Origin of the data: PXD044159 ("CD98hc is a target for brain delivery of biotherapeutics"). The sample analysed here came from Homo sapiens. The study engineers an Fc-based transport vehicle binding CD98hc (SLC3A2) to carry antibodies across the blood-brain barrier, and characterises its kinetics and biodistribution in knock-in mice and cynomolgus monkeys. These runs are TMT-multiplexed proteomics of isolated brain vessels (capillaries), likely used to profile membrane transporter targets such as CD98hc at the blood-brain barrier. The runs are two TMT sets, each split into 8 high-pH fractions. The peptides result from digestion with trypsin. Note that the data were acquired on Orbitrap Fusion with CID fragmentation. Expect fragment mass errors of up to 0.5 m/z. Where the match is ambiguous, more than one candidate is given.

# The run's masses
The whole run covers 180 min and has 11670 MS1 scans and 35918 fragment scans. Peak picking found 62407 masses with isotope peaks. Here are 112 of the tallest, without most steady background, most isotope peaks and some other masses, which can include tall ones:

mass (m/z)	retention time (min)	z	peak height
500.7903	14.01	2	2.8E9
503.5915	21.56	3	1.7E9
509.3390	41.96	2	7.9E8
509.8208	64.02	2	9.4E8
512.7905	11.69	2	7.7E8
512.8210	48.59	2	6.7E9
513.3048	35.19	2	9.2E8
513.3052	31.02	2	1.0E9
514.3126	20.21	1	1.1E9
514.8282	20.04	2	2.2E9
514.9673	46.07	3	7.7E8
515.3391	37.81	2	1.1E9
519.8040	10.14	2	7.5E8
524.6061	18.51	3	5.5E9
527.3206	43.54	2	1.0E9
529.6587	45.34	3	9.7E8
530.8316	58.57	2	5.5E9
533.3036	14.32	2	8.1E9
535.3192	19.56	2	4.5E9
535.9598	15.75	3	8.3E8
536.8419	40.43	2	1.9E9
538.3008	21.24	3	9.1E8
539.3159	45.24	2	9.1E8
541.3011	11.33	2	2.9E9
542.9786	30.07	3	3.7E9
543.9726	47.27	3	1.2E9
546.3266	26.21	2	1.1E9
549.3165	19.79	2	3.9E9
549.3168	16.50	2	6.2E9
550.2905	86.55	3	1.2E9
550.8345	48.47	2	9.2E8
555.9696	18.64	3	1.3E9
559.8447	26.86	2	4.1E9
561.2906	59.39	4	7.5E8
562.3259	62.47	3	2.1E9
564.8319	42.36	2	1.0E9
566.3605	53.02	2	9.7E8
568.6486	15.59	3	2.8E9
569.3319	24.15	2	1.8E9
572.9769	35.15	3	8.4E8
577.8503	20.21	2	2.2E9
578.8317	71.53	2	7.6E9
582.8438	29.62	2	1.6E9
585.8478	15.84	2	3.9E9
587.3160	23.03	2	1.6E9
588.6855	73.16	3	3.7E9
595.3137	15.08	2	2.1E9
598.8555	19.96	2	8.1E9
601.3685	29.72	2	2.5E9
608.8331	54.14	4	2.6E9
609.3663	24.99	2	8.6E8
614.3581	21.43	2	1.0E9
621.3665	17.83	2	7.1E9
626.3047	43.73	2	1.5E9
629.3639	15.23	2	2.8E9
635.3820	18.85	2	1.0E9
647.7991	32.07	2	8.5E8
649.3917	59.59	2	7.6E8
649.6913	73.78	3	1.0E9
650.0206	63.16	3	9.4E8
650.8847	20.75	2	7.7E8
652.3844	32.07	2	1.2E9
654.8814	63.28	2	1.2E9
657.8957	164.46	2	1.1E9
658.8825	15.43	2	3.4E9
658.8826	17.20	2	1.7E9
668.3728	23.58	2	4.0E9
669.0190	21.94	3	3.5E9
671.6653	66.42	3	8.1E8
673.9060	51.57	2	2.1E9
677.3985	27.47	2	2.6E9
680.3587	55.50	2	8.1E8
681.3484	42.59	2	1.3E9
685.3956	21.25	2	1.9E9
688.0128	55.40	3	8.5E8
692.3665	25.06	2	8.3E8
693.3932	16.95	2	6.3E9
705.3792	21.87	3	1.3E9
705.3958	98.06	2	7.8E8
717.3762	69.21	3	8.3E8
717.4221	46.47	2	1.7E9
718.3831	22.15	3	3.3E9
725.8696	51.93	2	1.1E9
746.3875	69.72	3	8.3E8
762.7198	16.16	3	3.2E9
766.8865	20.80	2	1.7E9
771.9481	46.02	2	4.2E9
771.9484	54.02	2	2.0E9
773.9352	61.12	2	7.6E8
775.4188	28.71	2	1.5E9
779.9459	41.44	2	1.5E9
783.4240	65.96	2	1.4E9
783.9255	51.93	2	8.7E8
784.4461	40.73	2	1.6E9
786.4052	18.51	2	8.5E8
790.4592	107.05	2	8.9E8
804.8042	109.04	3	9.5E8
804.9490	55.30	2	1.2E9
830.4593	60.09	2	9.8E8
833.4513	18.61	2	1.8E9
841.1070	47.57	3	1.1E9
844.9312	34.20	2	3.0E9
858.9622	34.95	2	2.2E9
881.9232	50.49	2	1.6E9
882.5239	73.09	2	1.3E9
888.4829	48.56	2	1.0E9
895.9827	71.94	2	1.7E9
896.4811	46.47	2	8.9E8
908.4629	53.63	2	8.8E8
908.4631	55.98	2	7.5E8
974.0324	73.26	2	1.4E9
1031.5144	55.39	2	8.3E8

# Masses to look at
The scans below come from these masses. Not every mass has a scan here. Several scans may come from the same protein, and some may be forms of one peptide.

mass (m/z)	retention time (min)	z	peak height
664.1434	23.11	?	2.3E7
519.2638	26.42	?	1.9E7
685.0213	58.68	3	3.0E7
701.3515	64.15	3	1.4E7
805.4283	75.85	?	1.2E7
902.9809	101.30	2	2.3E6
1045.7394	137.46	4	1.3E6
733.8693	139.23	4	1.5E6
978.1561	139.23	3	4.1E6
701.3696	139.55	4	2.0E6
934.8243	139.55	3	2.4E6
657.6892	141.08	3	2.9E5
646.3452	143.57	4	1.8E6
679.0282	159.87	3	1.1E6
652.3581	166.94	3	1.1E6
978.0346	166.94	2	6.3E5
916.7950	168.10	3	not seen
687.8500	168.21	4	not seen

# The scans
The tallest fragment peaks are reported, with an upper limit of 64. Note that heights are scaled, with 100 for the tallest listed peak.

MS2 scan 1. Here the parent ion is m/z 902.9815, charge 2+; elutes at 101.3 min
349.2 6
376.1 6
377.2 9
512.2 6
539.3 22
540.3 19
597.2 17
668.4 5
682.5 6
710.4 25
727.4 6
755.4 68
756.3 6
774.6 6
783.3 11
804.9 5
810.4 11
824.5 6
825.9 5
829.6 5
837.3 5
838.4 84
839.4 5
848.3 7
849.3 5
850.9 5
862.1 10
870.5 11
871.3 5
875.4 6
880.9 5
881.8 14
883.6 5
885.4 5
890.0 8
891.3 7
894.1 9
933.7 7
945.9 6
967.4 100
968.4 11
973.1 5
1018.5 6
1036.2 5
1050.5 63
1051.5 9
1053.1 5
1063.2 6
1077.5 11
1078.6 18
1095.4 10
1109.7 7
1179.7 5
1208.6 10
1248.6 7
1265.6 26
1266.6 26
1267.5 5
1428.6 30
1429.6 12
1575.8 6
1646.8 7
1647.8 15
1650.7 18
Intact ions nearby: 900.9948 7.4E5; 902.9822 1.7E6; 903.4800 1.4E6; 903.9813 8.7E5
Putative peptide: [TMT6plex]-FYGLQPDSEYK[TMT6plex]
Probability: 99%
Peak identities: 349.2 is a_1; 376.1 is y_1; 377.2 is b_1; 512.2 is a_2; 539.3 is y_2; 597.2 is b_3; 668.4 is y_3; 682.5 is a_4; 710.4 is b_4; 755.4 is y_4; 756.3 is y_4+i; 810.4 is a_5; 838.4 is b_5; 839.4 is b_5+i; 870.5 is y_5; 871.3 is y_5+i; 894.1 is precursor-H2O^2; 967.4 is y_6; 968.4 is y_6+i; 1050.5 is b_7; 1051.5 is b_7+i; 1077.5 is y_7-H2O; 1078.6 is y_7-NH3; 1095.4 is y_7; 1208.6 is y_8; 1265.6 is y_9; 1266.6 is b_9; 1267.5 is b_9+i; 1428.6 is y_10

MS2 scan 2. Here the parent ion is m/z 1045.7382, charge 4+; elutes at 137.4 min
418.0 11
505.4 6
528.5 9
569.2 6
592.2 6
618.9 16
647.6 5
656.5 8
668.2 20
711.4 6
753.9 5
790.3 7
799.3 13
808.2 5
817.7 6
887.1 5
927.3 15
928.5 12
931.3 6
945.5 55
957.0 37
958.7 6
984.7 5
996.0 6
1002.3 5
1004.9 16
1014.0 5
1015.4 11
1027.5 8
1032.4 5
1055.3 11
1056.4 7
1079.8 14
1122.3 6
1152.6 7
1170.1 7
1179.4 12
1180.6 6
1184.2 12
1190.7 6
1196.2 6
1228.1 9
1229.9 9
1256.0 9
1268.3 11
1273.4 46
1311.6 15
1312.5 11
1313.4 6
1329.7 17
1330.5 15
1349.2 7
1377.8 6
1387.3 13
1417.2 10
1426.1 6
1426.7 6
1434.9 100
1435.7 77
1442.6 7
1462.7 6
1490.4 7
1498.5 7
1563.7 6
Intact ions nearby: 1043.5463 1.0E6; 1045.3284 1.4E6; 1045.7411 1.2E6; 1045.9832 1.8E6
Putative peptide: [TMT6plex]-GSMYMQQQQPLLSTQDFNMAADIDPQNADVYHHR via the M+1 peak
Probability: 80%
Alternatives: [TMT6plex]-GSMYMQQQQPLLSTQDFN[Deamidated]MAADIDPQNADVYHHR [5%]
Peak identities under the best match: 505.4 is b_3; 618.9 is y_10^2; 656.5 is y_17^3 or b_9^2; 668.2 is b_4; 711.4 is y_5; 790.3 is y_13^2; 799.3 is b_5; 927.3 is b_6; 957.0 is y_25^3; 1055.3 is b_7; 1056.4 is b_7+i; 1122.3 is y_9-NH3; 1170.1 is y_20-H2O^2; 1179.4 is y_20^2; 1229.9 is b_19^2 or y_21^2; 1256.0 is b_20-H2O^2; 1273.4 is y_22^2; 1311.6 is b_9; 1312.5 is b_9+i; 1329.7 is y_23^2; 1349.2 is b_22-H2O^2; 1434.9 is y_25^2

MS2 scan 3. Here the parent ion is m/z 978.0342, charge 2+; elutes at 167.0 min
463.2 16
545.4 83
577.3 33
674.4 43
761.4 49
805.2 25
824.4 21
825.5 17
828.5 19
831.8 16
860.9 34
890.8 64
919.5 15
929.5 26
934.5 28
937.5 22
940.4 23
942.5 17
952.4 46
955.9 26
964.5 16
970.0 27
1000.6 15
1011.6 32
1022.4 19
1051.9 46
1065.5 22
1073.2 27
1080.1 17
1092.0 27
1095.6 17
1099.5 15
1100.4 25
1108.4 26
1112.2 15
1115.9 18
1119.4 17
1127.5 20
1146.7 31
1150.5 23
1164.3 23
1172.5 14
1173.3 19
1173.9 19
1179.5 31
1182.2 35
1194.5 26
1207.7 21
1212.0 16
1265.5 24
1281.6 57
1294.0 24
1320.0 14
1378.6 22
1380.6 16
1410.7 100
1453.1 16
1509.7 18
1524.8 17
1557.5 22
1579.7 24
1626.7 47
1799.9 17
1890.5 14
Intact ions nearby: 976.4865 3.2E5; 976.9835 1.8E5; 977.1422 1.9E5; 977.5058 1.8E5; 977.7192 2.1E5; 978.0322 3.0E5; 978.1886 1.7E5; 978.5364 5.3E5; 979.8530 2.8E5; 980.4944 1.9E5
Putative peptide: [TMT6plex]-VTDEMFLEALNSK[TMT6plex]
Probability: 99%
Peak identities: 463.2 is y_2; 545.4 is b_3; 577.3 is y_3; 674.4 is b_4; 761.4 is y_5; 805.2 is b_5; 890.8 is y_6; 934.5 is b_6-H2O; 952.4 is b_6; 1065.5 is b_7; 1150.5 is y_8; 1194.5 is b_8; 1265.5 is b_9; 1281.6 is y_9; 1378.6 is b_10; 1410.7 is y_10; 1579.7 is b_12; 1626.7 is y_12

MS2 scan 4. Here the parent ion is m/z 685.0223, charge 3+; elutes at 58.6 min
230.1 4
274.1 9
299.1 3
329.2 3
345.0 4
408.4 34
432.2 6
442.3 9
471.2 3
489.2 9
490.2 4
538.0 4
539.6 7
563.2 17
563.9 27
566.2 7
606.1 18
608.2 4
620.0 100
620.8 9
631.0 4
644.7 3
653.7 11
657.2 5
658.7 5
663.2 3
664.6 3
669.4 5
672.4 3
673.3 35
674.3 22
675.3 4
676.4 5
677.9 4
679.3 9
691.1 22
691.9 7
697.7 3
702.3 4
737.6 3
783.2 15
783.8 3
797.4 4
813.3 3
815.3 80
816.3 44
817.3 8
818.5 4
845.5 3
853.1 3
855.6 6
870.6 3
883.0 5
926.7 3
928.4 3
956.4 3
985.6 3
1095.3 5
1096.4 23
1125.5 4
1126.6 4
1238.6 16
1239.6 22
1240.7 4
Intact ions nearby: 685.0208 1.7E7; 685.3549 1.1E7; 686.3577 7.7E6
Putative peptide: [TMT6plex]-GDTGLP[Oxidation]GPQGIP[Oxidation]GGVGSP[Oxidation]GR
Probability: 35%
Peak identities: 345.0 is y_3; 408.4 is y_9^2; 432.2 is y_4; 471.2 is y_5-H2O; 489.2 is y_5; 563.2 is b_10^2; 606.1 is y_13^2; 620.0 is b_11^2; 673.3 is b_5; 676.4 is b_12^2; 679.3 is precursor-H2O^3; 691.1 is y_15^2; 702.3 is y_8; 783.2 is b_15^2; 797.4 is y_9-H2O; 815.3 is y_9; 816.3 is y_9+i; 928.4 is y_10; 985.6 is y_11; 1096.4 is y_12-NH3; 1125.5 is b_10; 1238.6 is b_11

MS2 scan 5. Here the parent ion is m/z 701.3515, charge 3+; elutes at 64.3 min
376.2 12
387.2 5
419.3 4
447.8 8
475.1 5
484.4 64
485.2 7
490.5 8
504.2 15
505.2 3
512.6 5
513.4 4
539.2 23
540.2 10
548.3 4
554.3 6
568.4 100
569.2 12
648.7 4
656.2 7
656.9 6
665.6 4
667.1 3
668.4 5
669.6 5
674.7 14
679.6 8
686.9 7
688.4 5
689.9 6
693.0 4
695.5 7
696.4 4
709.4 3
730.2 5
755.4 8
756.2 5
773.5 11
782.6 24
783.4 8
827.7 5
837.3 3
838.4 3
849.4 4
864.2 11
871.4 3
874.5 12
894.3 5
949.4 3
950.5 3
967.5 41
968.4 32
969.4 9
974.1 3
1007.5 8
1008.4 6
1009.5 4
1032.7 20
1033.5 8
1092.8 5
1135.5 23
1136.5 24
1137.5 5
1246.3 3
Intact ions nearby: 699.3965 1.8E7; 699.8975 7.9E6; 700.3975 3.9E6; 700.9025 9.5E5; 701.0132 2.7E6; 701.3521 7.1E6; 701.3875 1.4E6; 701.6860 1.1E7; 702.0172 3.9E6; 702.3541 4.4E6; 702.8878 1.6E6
Relative to scan 1, this peptide measures about 297.08 Da heavier. Recurring here: scan 1's y_1, y_2, y_3, y_4 and y_6. Moved by the same mass: that scan's b_4 to 1007.5 (b_6 here), b_5 to 1135.5 (b_7 here).
Putative peptide: [TMT6plex]-HC[Carbamidomethyl]FYGLQPDSEYK[TMT6plex]
Probability: 99%
Peak identities: 376.2 is y_1; 419.3 is b_4^2; 447.8 is b_5^2; 484.4 is y_6^2; 504.2 is b_6^2; 539.2 is y_2; 540.2 is y_2+i; 548.3 is y_7^2; 568.4 is b_7^2; 668.4 is y_3; 674.7 is b_9^2; 755.4 is y_4; 773.5 is b_11-H2O^2; 782.6 is b_11^2; 837.3 is b_4; 864.2 is b_12^2; 949.4 is y_6-H2O; 967.5 is y_6; 968.4 is y_6+i; 1007.5 is b_6; 1008.4 is b_6+i; 1135.5 is b_7

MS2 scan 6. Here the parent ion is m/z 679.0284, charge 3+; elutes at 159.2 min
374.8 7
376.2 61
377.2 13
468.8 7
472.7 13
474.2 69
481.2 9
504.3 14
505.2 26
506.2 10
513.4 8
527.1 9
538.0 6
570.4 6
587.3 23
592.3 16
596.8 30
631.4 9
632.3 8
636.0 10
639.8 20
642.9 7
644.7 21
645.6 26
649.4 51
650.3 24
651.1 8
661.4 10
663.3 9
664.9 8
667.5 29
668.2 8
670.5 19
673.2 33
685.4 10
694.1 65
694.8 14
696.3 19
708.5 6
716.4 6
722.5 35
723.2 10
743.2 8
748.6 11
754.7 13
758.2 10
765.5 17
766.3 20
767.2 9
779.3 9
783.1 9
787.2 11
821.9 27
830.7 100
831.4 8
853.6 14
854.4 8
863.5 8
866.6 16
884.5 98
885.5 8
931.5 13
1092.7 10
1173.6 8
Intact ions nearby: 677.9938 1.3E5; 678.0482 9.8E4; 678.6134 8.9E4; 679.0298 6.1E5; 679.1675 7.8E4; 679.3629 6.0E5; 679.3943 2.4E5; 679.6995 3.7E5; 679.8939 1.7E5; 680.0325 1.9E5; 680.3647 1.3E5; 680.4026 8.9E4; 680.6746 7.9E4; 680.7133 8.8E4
Putative peptide: HFLENLVTAFDVGSEK[TMT6plex]
Probability: 99%
Peak identities: 374.8 is y_5^2; 376.2 is y_1; 377.2 is y_1+i; 468.8 is b_8-H2O^2; 505.2 is y_2; 506.2 is y_2+i; 513.4 is b_9^2; 527.1 is b_4; 592.3 is y_3; 631.4 is y_4-H2O; 649.4 is y_4; 650.3 is y_4+i; 673.2 is precursor-H2O^3; 694.1 is b_12^2; 722.5 is b_13^2; 748.6 is y_5; 754.7 is y_12^2; 830.7 is b_15^2; 853.6 is b_7; 854.4 is b_7+i; 863.5 is y_6

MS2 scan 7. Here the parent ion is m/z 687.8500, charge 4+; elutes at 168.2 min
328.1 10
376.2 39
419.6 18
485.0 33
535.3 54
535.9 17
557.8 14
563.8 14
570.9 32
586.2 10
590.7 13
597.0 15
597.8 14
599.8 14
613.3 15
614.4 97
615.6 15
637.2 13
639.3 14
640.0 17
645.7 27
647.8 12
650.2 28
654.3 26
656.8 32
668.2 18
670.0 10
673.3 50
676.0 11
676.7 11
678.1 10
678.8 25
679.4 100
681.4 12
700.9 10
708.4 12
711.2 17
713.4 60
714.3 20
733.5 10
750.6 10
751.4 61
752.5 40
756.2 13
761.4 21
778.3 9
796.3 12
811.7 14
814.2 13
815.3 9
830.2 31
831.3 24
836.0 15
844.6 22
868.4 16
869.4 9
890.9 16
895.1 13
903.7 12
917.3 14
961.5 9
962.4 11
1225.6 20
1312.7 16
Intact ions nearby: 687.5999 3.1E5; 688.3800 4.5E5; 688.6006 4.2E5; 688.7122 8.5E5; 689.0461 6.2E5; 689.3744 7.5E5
Putative peptide: IEDELITFVC[Carbamidomethyl]ETASATC[Carbamidomethyl]PVVHK[TMT6plex]
Probability: 99%
Peak identities: 376.2 is y_1; 485.0 is y_6^2; 535.3 is y_7^2; 563.8 is y_13^3; 570.9 is y_8^2; 614.4 is y_9^2; 679.4 is y_16^3; 711.2 is y_4 or y_17-H2O^3; 713.4 is b_6; 714.3 is b_6+i; 761.4 is b_13^2; 814.2 is b_7; 815.3 is b_7+i; 836.0 is y_13-H2O^2 or y_20^3; 890.9 is b_16^2; 961.5 is b_8

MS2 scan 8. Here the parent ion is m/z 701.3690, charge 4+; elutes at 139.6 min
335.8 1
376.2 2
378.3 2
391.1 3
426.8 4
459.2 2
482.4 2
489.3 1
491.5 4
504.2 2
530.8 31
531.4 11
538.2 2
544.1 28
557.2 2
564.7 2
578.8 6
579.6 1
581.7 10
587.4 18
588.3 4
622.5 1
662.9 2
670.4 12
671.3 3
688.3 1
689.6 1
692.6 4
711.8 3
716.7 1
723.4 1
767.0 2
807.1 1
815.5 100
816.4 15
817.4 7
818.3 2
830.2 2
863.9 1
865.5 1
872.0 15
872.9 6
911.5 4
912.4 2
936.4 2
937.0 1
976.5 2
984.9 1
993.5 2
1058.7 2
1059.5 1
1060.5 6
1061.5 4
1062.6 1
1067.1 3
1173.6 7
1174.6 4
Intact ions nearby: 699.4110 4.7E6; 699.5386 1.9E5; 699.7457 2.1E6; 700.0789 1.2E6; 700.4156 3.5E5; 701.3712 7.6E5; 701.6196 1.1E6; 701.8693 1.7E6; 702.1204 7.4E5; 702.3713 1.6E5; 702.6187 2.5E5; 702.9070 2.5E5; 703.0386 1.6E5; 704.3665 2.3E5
Putative peptide: [TMT6plex]-GAQAIFNELPC[Carbamidomethyl]EYVEPHELK[TMT6plex]
Probability: 99%
Peak identities: 376.2 is y_1; 378.3 is y_4^2; 426.8 is y_5^2; 530.8 is b_8^2; 544.1 is y_11^3; 557.2 is b_4; 581.7 is y_12^3; 587.4 is b_9^2; 670.4 is b_5; 671.3 is b_5+i; 767.0 is y_10^2; 815.5 is y_11^2; 872.0 is y_12^2; 911.5 is b_14^2; 936.4 is y_13^2; 993.5 is y_14^2; 1060.5 is b_8; 1061.5 is b_8+i; 1067.1 is y_15^2; 1173.6 is b_9; 1174.6 is b_9+i

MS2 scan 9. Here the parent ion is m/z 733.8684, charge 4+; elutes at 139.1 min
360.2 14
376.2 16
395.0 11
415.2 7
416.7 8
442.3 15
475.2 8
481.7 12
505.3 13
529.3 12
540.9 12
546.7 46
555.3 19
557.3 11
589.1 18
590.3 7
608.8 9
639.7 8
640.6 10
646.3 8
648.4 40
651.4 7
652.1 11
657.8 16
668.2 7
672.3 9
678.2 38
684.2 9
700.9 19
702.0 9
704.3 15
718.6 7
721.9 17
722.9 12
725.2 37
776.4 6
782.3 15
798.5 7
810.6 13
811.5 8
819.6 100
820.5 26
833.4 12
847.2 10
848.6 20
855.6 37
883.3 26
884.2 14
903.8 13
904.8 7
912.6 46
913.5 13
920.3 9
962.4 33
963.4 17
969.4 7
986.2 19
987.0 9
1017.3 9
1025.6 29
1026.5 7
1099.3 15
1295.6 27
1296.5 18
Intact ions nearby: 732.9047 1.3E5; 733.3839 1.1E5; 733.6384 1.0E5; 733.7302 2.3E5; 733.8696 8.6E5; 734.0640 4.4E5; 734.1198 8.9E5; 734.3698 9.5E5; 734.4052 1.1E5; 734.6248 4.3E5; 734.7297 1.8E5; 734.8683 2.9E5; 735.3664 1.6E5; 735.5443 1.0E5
Putative peptide: [TMT6plex]-TPEFEEFNGK[TMT6plex]PDSLFFNDGQR
Probability: 99%
Peak identities: 360.2 is y_3; 442.3 is y_7^2; 475.2 is y_4; 529.3 is a_3; 557.3 is b_3; 589.1 is y_5; 590.3 is y_5+i; 608.8 is y_14^3; 648.4 is y_11^2; 657.8 is y_15^3; 700.9 is y_16^3; 704.3 is b_4; 810.6 is b_10-H2O^2; 819.6 is b_10^2; 833.4 is b_5; 855.6 is y_13^2; 883.3 is y_7; 884.2 is y_7+i; 912.6 is y_14^2; 962.4 is b_6; 963.4 is b_6+i; 969.4 is b_13^2; 986.2 is y_15^2; 1025.6 is b_14^2; 1295.6 is y_11; 1296.5 is y_11+i

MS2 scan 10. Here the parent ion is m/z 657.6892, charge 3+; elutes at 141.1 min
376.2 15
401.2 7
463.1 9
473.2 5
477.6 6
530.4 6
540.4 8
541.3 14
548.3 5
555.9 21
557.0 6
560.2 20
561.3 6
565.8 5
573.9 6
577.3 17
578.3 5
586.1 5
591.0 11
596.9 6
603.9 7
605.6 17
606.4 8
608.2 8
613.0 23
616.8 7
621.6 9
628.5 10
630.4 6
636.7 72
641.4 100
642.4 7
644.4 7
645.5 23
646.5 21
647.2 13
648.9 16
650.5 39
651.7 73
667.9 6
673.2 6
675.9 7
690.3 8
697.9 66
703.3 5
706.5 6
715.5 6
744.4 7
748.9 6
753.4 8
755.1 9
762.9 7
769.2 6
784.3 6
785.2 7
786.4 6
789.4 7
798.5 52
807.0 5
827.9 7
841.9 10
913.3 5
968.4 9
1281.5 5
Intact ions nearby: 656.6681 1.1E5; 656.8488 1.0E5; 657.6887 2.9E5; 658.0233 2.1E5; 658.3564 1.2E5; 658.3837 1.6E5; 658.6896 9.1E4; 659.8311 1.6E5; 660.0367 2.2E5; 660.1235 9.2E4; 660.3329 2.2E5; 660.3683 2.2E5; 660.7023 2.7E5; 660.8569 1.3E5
Relative to scan 3, the neutral mass is about 15.99 Da heavier. The peaks in common include that scan's y_2 and y_3. Shifted by that mass: scan 3's b_6 to 968.4, b_9 to 1281.5.
Putative peptide: [TMT6plex]-VTDEM[Oxidation]FLEALNSK[TMT6plex]
Probability: 99%
Peak identities: 376.2 is y_1; 463.1 is y_2; 541.3 is b_7^2; 560.2 is y_3-NH3; 561.3 is y_3-NH3+i; 577.3 is y_3; 578.3 is y_3+i; 605.6 is b_8^2; 641.4 is b_9^2; 651.7 is precursor-H2O^3; 690.3 is y_4; 697.9 is b_10^2; 744.4 is y_5-NH3; 755.1 is b_11^2; 789.4 is b_12-H2O^2; 798.5 is b_12^2; 968.4 is b_6; 1281.5 is b_9

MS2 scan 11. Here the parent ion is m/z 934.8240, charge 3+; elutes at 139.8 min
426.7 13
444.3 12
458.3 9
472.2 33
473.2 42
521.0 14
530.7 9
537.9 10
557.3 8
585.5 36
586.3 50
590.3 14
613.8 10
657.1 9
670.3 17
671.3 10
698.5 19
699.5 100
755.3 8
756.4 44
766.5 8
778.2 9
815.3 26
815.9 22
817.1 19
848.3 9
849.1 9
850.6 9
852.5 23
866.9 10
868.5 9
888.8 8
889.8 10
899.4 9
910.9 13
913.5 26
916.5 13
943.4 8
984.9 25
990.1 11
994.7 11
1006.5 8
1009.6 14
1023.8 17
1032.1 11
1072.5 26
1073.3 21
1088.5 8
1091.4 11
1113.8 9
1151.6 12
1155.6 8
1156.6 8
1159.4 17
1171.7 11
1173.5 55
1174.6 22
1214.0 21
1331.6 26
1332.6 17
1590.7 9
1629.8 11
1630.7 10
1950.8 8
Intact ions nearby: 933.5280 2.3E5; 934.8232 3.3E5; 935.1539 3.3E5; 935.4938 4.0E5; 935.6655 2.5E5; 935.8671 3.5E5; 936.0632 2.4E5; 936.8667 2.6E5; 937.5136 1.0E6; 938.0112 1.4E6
The same neutral mass as scan 8, at another charge and at about the same time. The peaks in common include scan 8's b_4, b_5, b_9, y_5^2 and y_11^2.
Putative peptide: [TMT6plex]-GAQAIFNELPC[Carbamidomethyl]EYVEPHELK[TMT6plex]
Probability: 90%
Peak identities: 426.7 is y_5^2; 458.3 is a_3; 472.2 is y_2-NH3; 557.3 is b_4; 670.3 is b_5; 671.3 is b_5+i; 755.3 is y_4; 815.3 is y_11^2; 852.5 is y_5; 913.5 is b_7-H2O; 1155.6 is b_9-H2O; 1159.4 is y_17^2; 1173.5 is b_9; 1174.6 is b_9+i; 1214.0 is b_19^2 or y_18-H2O^2; 1629.8 is y_11; 1630.7 is y_11+i; 1950.8 is b_15

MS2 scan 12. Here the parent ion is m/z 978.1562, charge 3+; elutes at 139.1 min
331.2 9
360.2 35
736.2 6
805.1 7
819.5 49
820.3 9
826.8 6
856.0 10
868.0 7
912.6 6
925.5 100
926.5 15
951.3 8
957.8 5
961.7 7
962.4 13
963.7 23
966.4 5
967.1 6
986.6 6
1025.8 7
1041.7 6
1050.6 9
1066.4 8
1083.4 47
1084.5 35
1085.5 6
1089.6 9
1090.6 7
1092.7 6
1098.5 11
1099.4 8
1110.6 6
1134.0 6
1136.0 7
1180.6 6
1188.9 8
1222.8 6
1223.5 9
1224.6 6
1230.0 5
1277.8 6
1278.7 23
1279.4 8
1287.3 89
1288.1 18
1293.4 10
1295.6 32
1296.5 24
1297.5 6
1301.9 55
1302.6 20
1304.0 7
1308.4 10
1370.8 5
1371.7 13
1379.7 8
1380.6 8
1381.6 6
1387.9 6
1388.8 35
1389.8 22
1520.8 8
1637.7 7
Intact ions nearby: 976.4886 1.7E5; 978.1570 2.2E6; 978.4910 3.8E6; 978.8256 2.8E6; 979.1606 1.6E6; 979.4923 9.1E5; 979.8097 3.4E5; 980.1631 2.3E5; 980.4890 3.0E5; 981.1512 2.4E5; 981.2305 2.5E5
Same neutral mass as scan 9, in a different charge state and at about the same time. Shared peaks include that scan's b_6, b_10^2, y_3, y_11 and y_14^2.
Putative peptide: [TMT6plex]-TPEFEEFNGK[TMT6plex]PDSLFFNDGQR
Probability: 99%
Peak identities: 331.2 is b_1; 360.2 is y_3; 736.2 is y_6; 819.5 is b_10^2; 826.8 is y_12^2; 912.6 is y_14^2; 925.5 is b_12^2; 962.4 is b_6; 1050.6 is y_16^2; 1066.4 is y_9-NH3; 1083.4 is y_9; 1084.5 is y_9+i; 1188.9 is y_18^2; 1223.5 is b_8; 1224.6 is b_8+i; 1287.3 is b_18^2; 1295.6 is y_11; 1296.5 is y_11+i; 1301.9 is y_20^2; 1370.8 is b_20-H2O^2; 1379.7 is b_20^2; 1637.7 is b_10

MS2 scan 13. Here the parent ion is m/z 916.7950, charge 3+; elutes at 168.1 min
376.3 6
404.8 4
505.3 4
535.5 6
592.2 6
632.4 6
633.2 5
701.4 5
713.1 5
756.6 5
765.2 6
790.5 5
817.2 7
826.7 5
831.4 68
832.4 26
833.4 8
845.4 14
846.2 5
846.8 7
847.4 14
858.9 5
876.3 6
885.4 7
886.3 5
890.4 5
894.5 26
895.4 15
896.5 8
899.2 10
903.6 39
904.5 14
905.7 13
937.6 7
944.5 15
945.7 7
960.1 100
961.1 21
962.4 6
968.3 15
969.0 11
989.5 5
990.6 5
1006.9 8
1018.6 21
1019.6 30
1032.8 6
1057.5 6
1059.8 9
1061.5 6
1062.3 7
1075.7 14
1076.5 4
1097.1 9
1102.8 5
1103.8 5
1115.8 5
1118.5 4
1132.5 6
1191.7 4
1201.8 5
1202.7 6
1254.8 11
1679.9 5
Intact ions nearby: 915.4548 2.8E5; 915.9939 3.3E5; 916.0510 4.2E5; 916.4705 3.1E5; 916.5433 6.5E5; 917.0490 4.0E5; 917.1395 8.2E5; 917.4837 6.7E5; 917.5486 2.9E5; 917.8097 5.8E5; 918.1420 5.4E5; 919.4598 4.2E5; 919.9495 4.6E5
Putative peptide: IEDELITFVC[Carbamidomethyl]ETASATC[Carbamidomethyl]PVVHK[TMT6plex]
Probability: 85%
Peak identities: 404.8 is y_5^2; 713.1 is b_6; 831.4 is b_15-H2O^2; 845.4 is y_13^2; 885.4 is y_14-H2O^2; 894.5 is y_14^2; 968.3 is y_6; 1018.6 is y_16^2; 1019.6 is b_18^2; 1059.8 is b_19-H2O^2; 1118.5 is b_20^2

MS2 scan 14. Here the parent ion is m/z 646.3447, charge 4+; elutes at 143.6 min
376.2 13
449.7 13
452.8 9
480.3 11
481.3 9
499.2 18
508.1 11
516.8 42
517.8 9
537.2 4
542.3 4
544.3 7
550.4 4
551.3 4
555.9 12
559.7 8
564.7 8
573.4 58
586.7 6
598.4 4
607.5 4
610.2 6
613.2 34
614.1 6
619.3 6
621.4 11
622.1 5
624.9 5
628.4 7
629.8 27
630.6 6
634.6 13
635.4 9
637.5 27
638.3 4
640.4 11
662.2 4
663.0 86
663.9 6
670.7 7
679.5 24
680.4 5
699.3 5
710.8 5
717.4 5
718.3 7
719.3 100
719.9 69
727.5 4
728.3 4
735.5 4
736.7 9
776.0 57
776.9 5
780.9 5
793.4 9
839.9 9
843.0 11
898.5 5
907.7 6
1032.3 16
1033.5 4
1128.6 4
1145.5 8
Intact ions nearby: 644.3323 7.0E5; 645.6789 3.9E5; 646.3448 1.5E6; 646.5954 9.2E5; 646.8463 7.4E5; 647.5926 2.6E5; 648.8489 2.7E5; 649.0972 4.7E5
Putative peptide: HIDYFNNQIIVDLVEQQHK[TMT6plex]
Probability: 99%
Peak identities: 376.2 is y_1; 449.7 is y_5^2; 452.8 is b_7^2; 480.3 is y_10^3; 499.2 is y_6^2; 516.8 is b_8^2; 555.9 is y_7^2; 573.4 is b_9^2; 613.2 is y_8^2; 629.8 is b_10^2; 663.0 is y_9^2; 679.5 is b_11^2; 719.3 is y_10^2; 736.7 is b_18^3 or b_12^2; 776.0 is y_11^2; 793.4 is b_13^2; 839.9 is y_12^2; 843.0 is b_14^2; 898.5 is y_5; 907.7 is b_15^2; 1032.3 is b_8; 1033.5 is b_8+i; 1145.5 is b_9

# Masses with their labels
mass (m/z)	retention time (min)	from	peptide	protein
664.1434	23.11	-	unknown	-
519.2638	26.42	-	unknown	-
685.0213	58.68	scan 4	[TMT6plex]-GDTGLP[Oxidation]GPQGIP[Oxidation]GGVGSP[Oxidation]GR (only a guess)	COL14A1, if the peptide is right
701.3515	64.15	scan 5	[TMT6plex]-HC[Carbamidomethyl]FYGLQPDSEYK[TMT6plex]	COL14A1
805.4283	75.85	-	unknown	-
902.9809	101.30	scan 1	[TMT6plex]-FYGLQPDSEYK[TMT6plex]	COL14A1
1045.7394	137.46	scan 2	[TMT6plex]-GSMYMQQQQPLLSTQDFNMAADIDPQNADVYHHR via the M+1 peak (modification uncertain)	TOMM70
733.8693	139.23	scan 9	[TMT6plex]-TPEFEEFNGK[TMT6plex]PDSLFFNDGQR	ANO6
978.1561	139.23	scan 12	[TMT6plex]-TPEFEEFNGK[TMT6plex]PDSLFFNDGQR	ANO6
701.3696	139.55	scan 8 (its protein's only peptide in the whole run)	[TMT6plex]-GAQAIFNELPC[Carbamidomethyl]EYVEPHELK[TMT6plex]	AASS (rests on one peptide)
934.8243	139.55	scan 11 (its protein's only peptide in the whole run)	[TMT6plex]-GAQAIFNELPC[Carbamidomethyl]EYVEPHELK[TMT6plex]	AASS (rests on one peptide)
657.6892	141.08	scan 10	[TMT6plex]-VTDEM[Oxidation]FLEALNSK[TMT6plex]	MYO1D
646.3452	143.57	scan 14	HIDYFNNQIIVDLVEQQHK[TMT6plex]	MYO1D
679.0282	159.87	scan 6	HFLENLVTAFDVGSEK[TMT6plex]	COL14A1
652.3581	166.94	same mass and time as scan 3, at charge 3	[TMT6plex]-VTDEMFLEALNSK[TMT6plex]	MYO1D
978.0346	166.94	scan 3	[TMT6plex]-VTDEMFLEALNSK[TMT6plex]	MYO1D
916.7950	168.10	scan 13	IEDELITFVC[Carbamidomethyl]ETASATC[Carbamidomethyl]PVVHK[TMT6plex]	COL14A1
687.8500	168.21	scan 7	IEDELITFVC[Carbamidomethyl]ETASATC[Carbamidomethyl]PVVHK[TMT6plex]	COL14A1

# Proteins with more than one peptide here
- Scans 1, 5, 6, 7 and 13: 4 peptides of Collagen alpha-1(XIV) chain (COL14A1, Q05707). These scans cover residues 179-194, 972-984 and 1201-1222 of its 1796 residues. Scan 4 may belong here too.
- Scans 3, 10 and 14: 2 peptides of Unconventional myosin-Id (MYO1D, O94832). These scans cover residues 432-450 and 466-478 of its 1006 residues.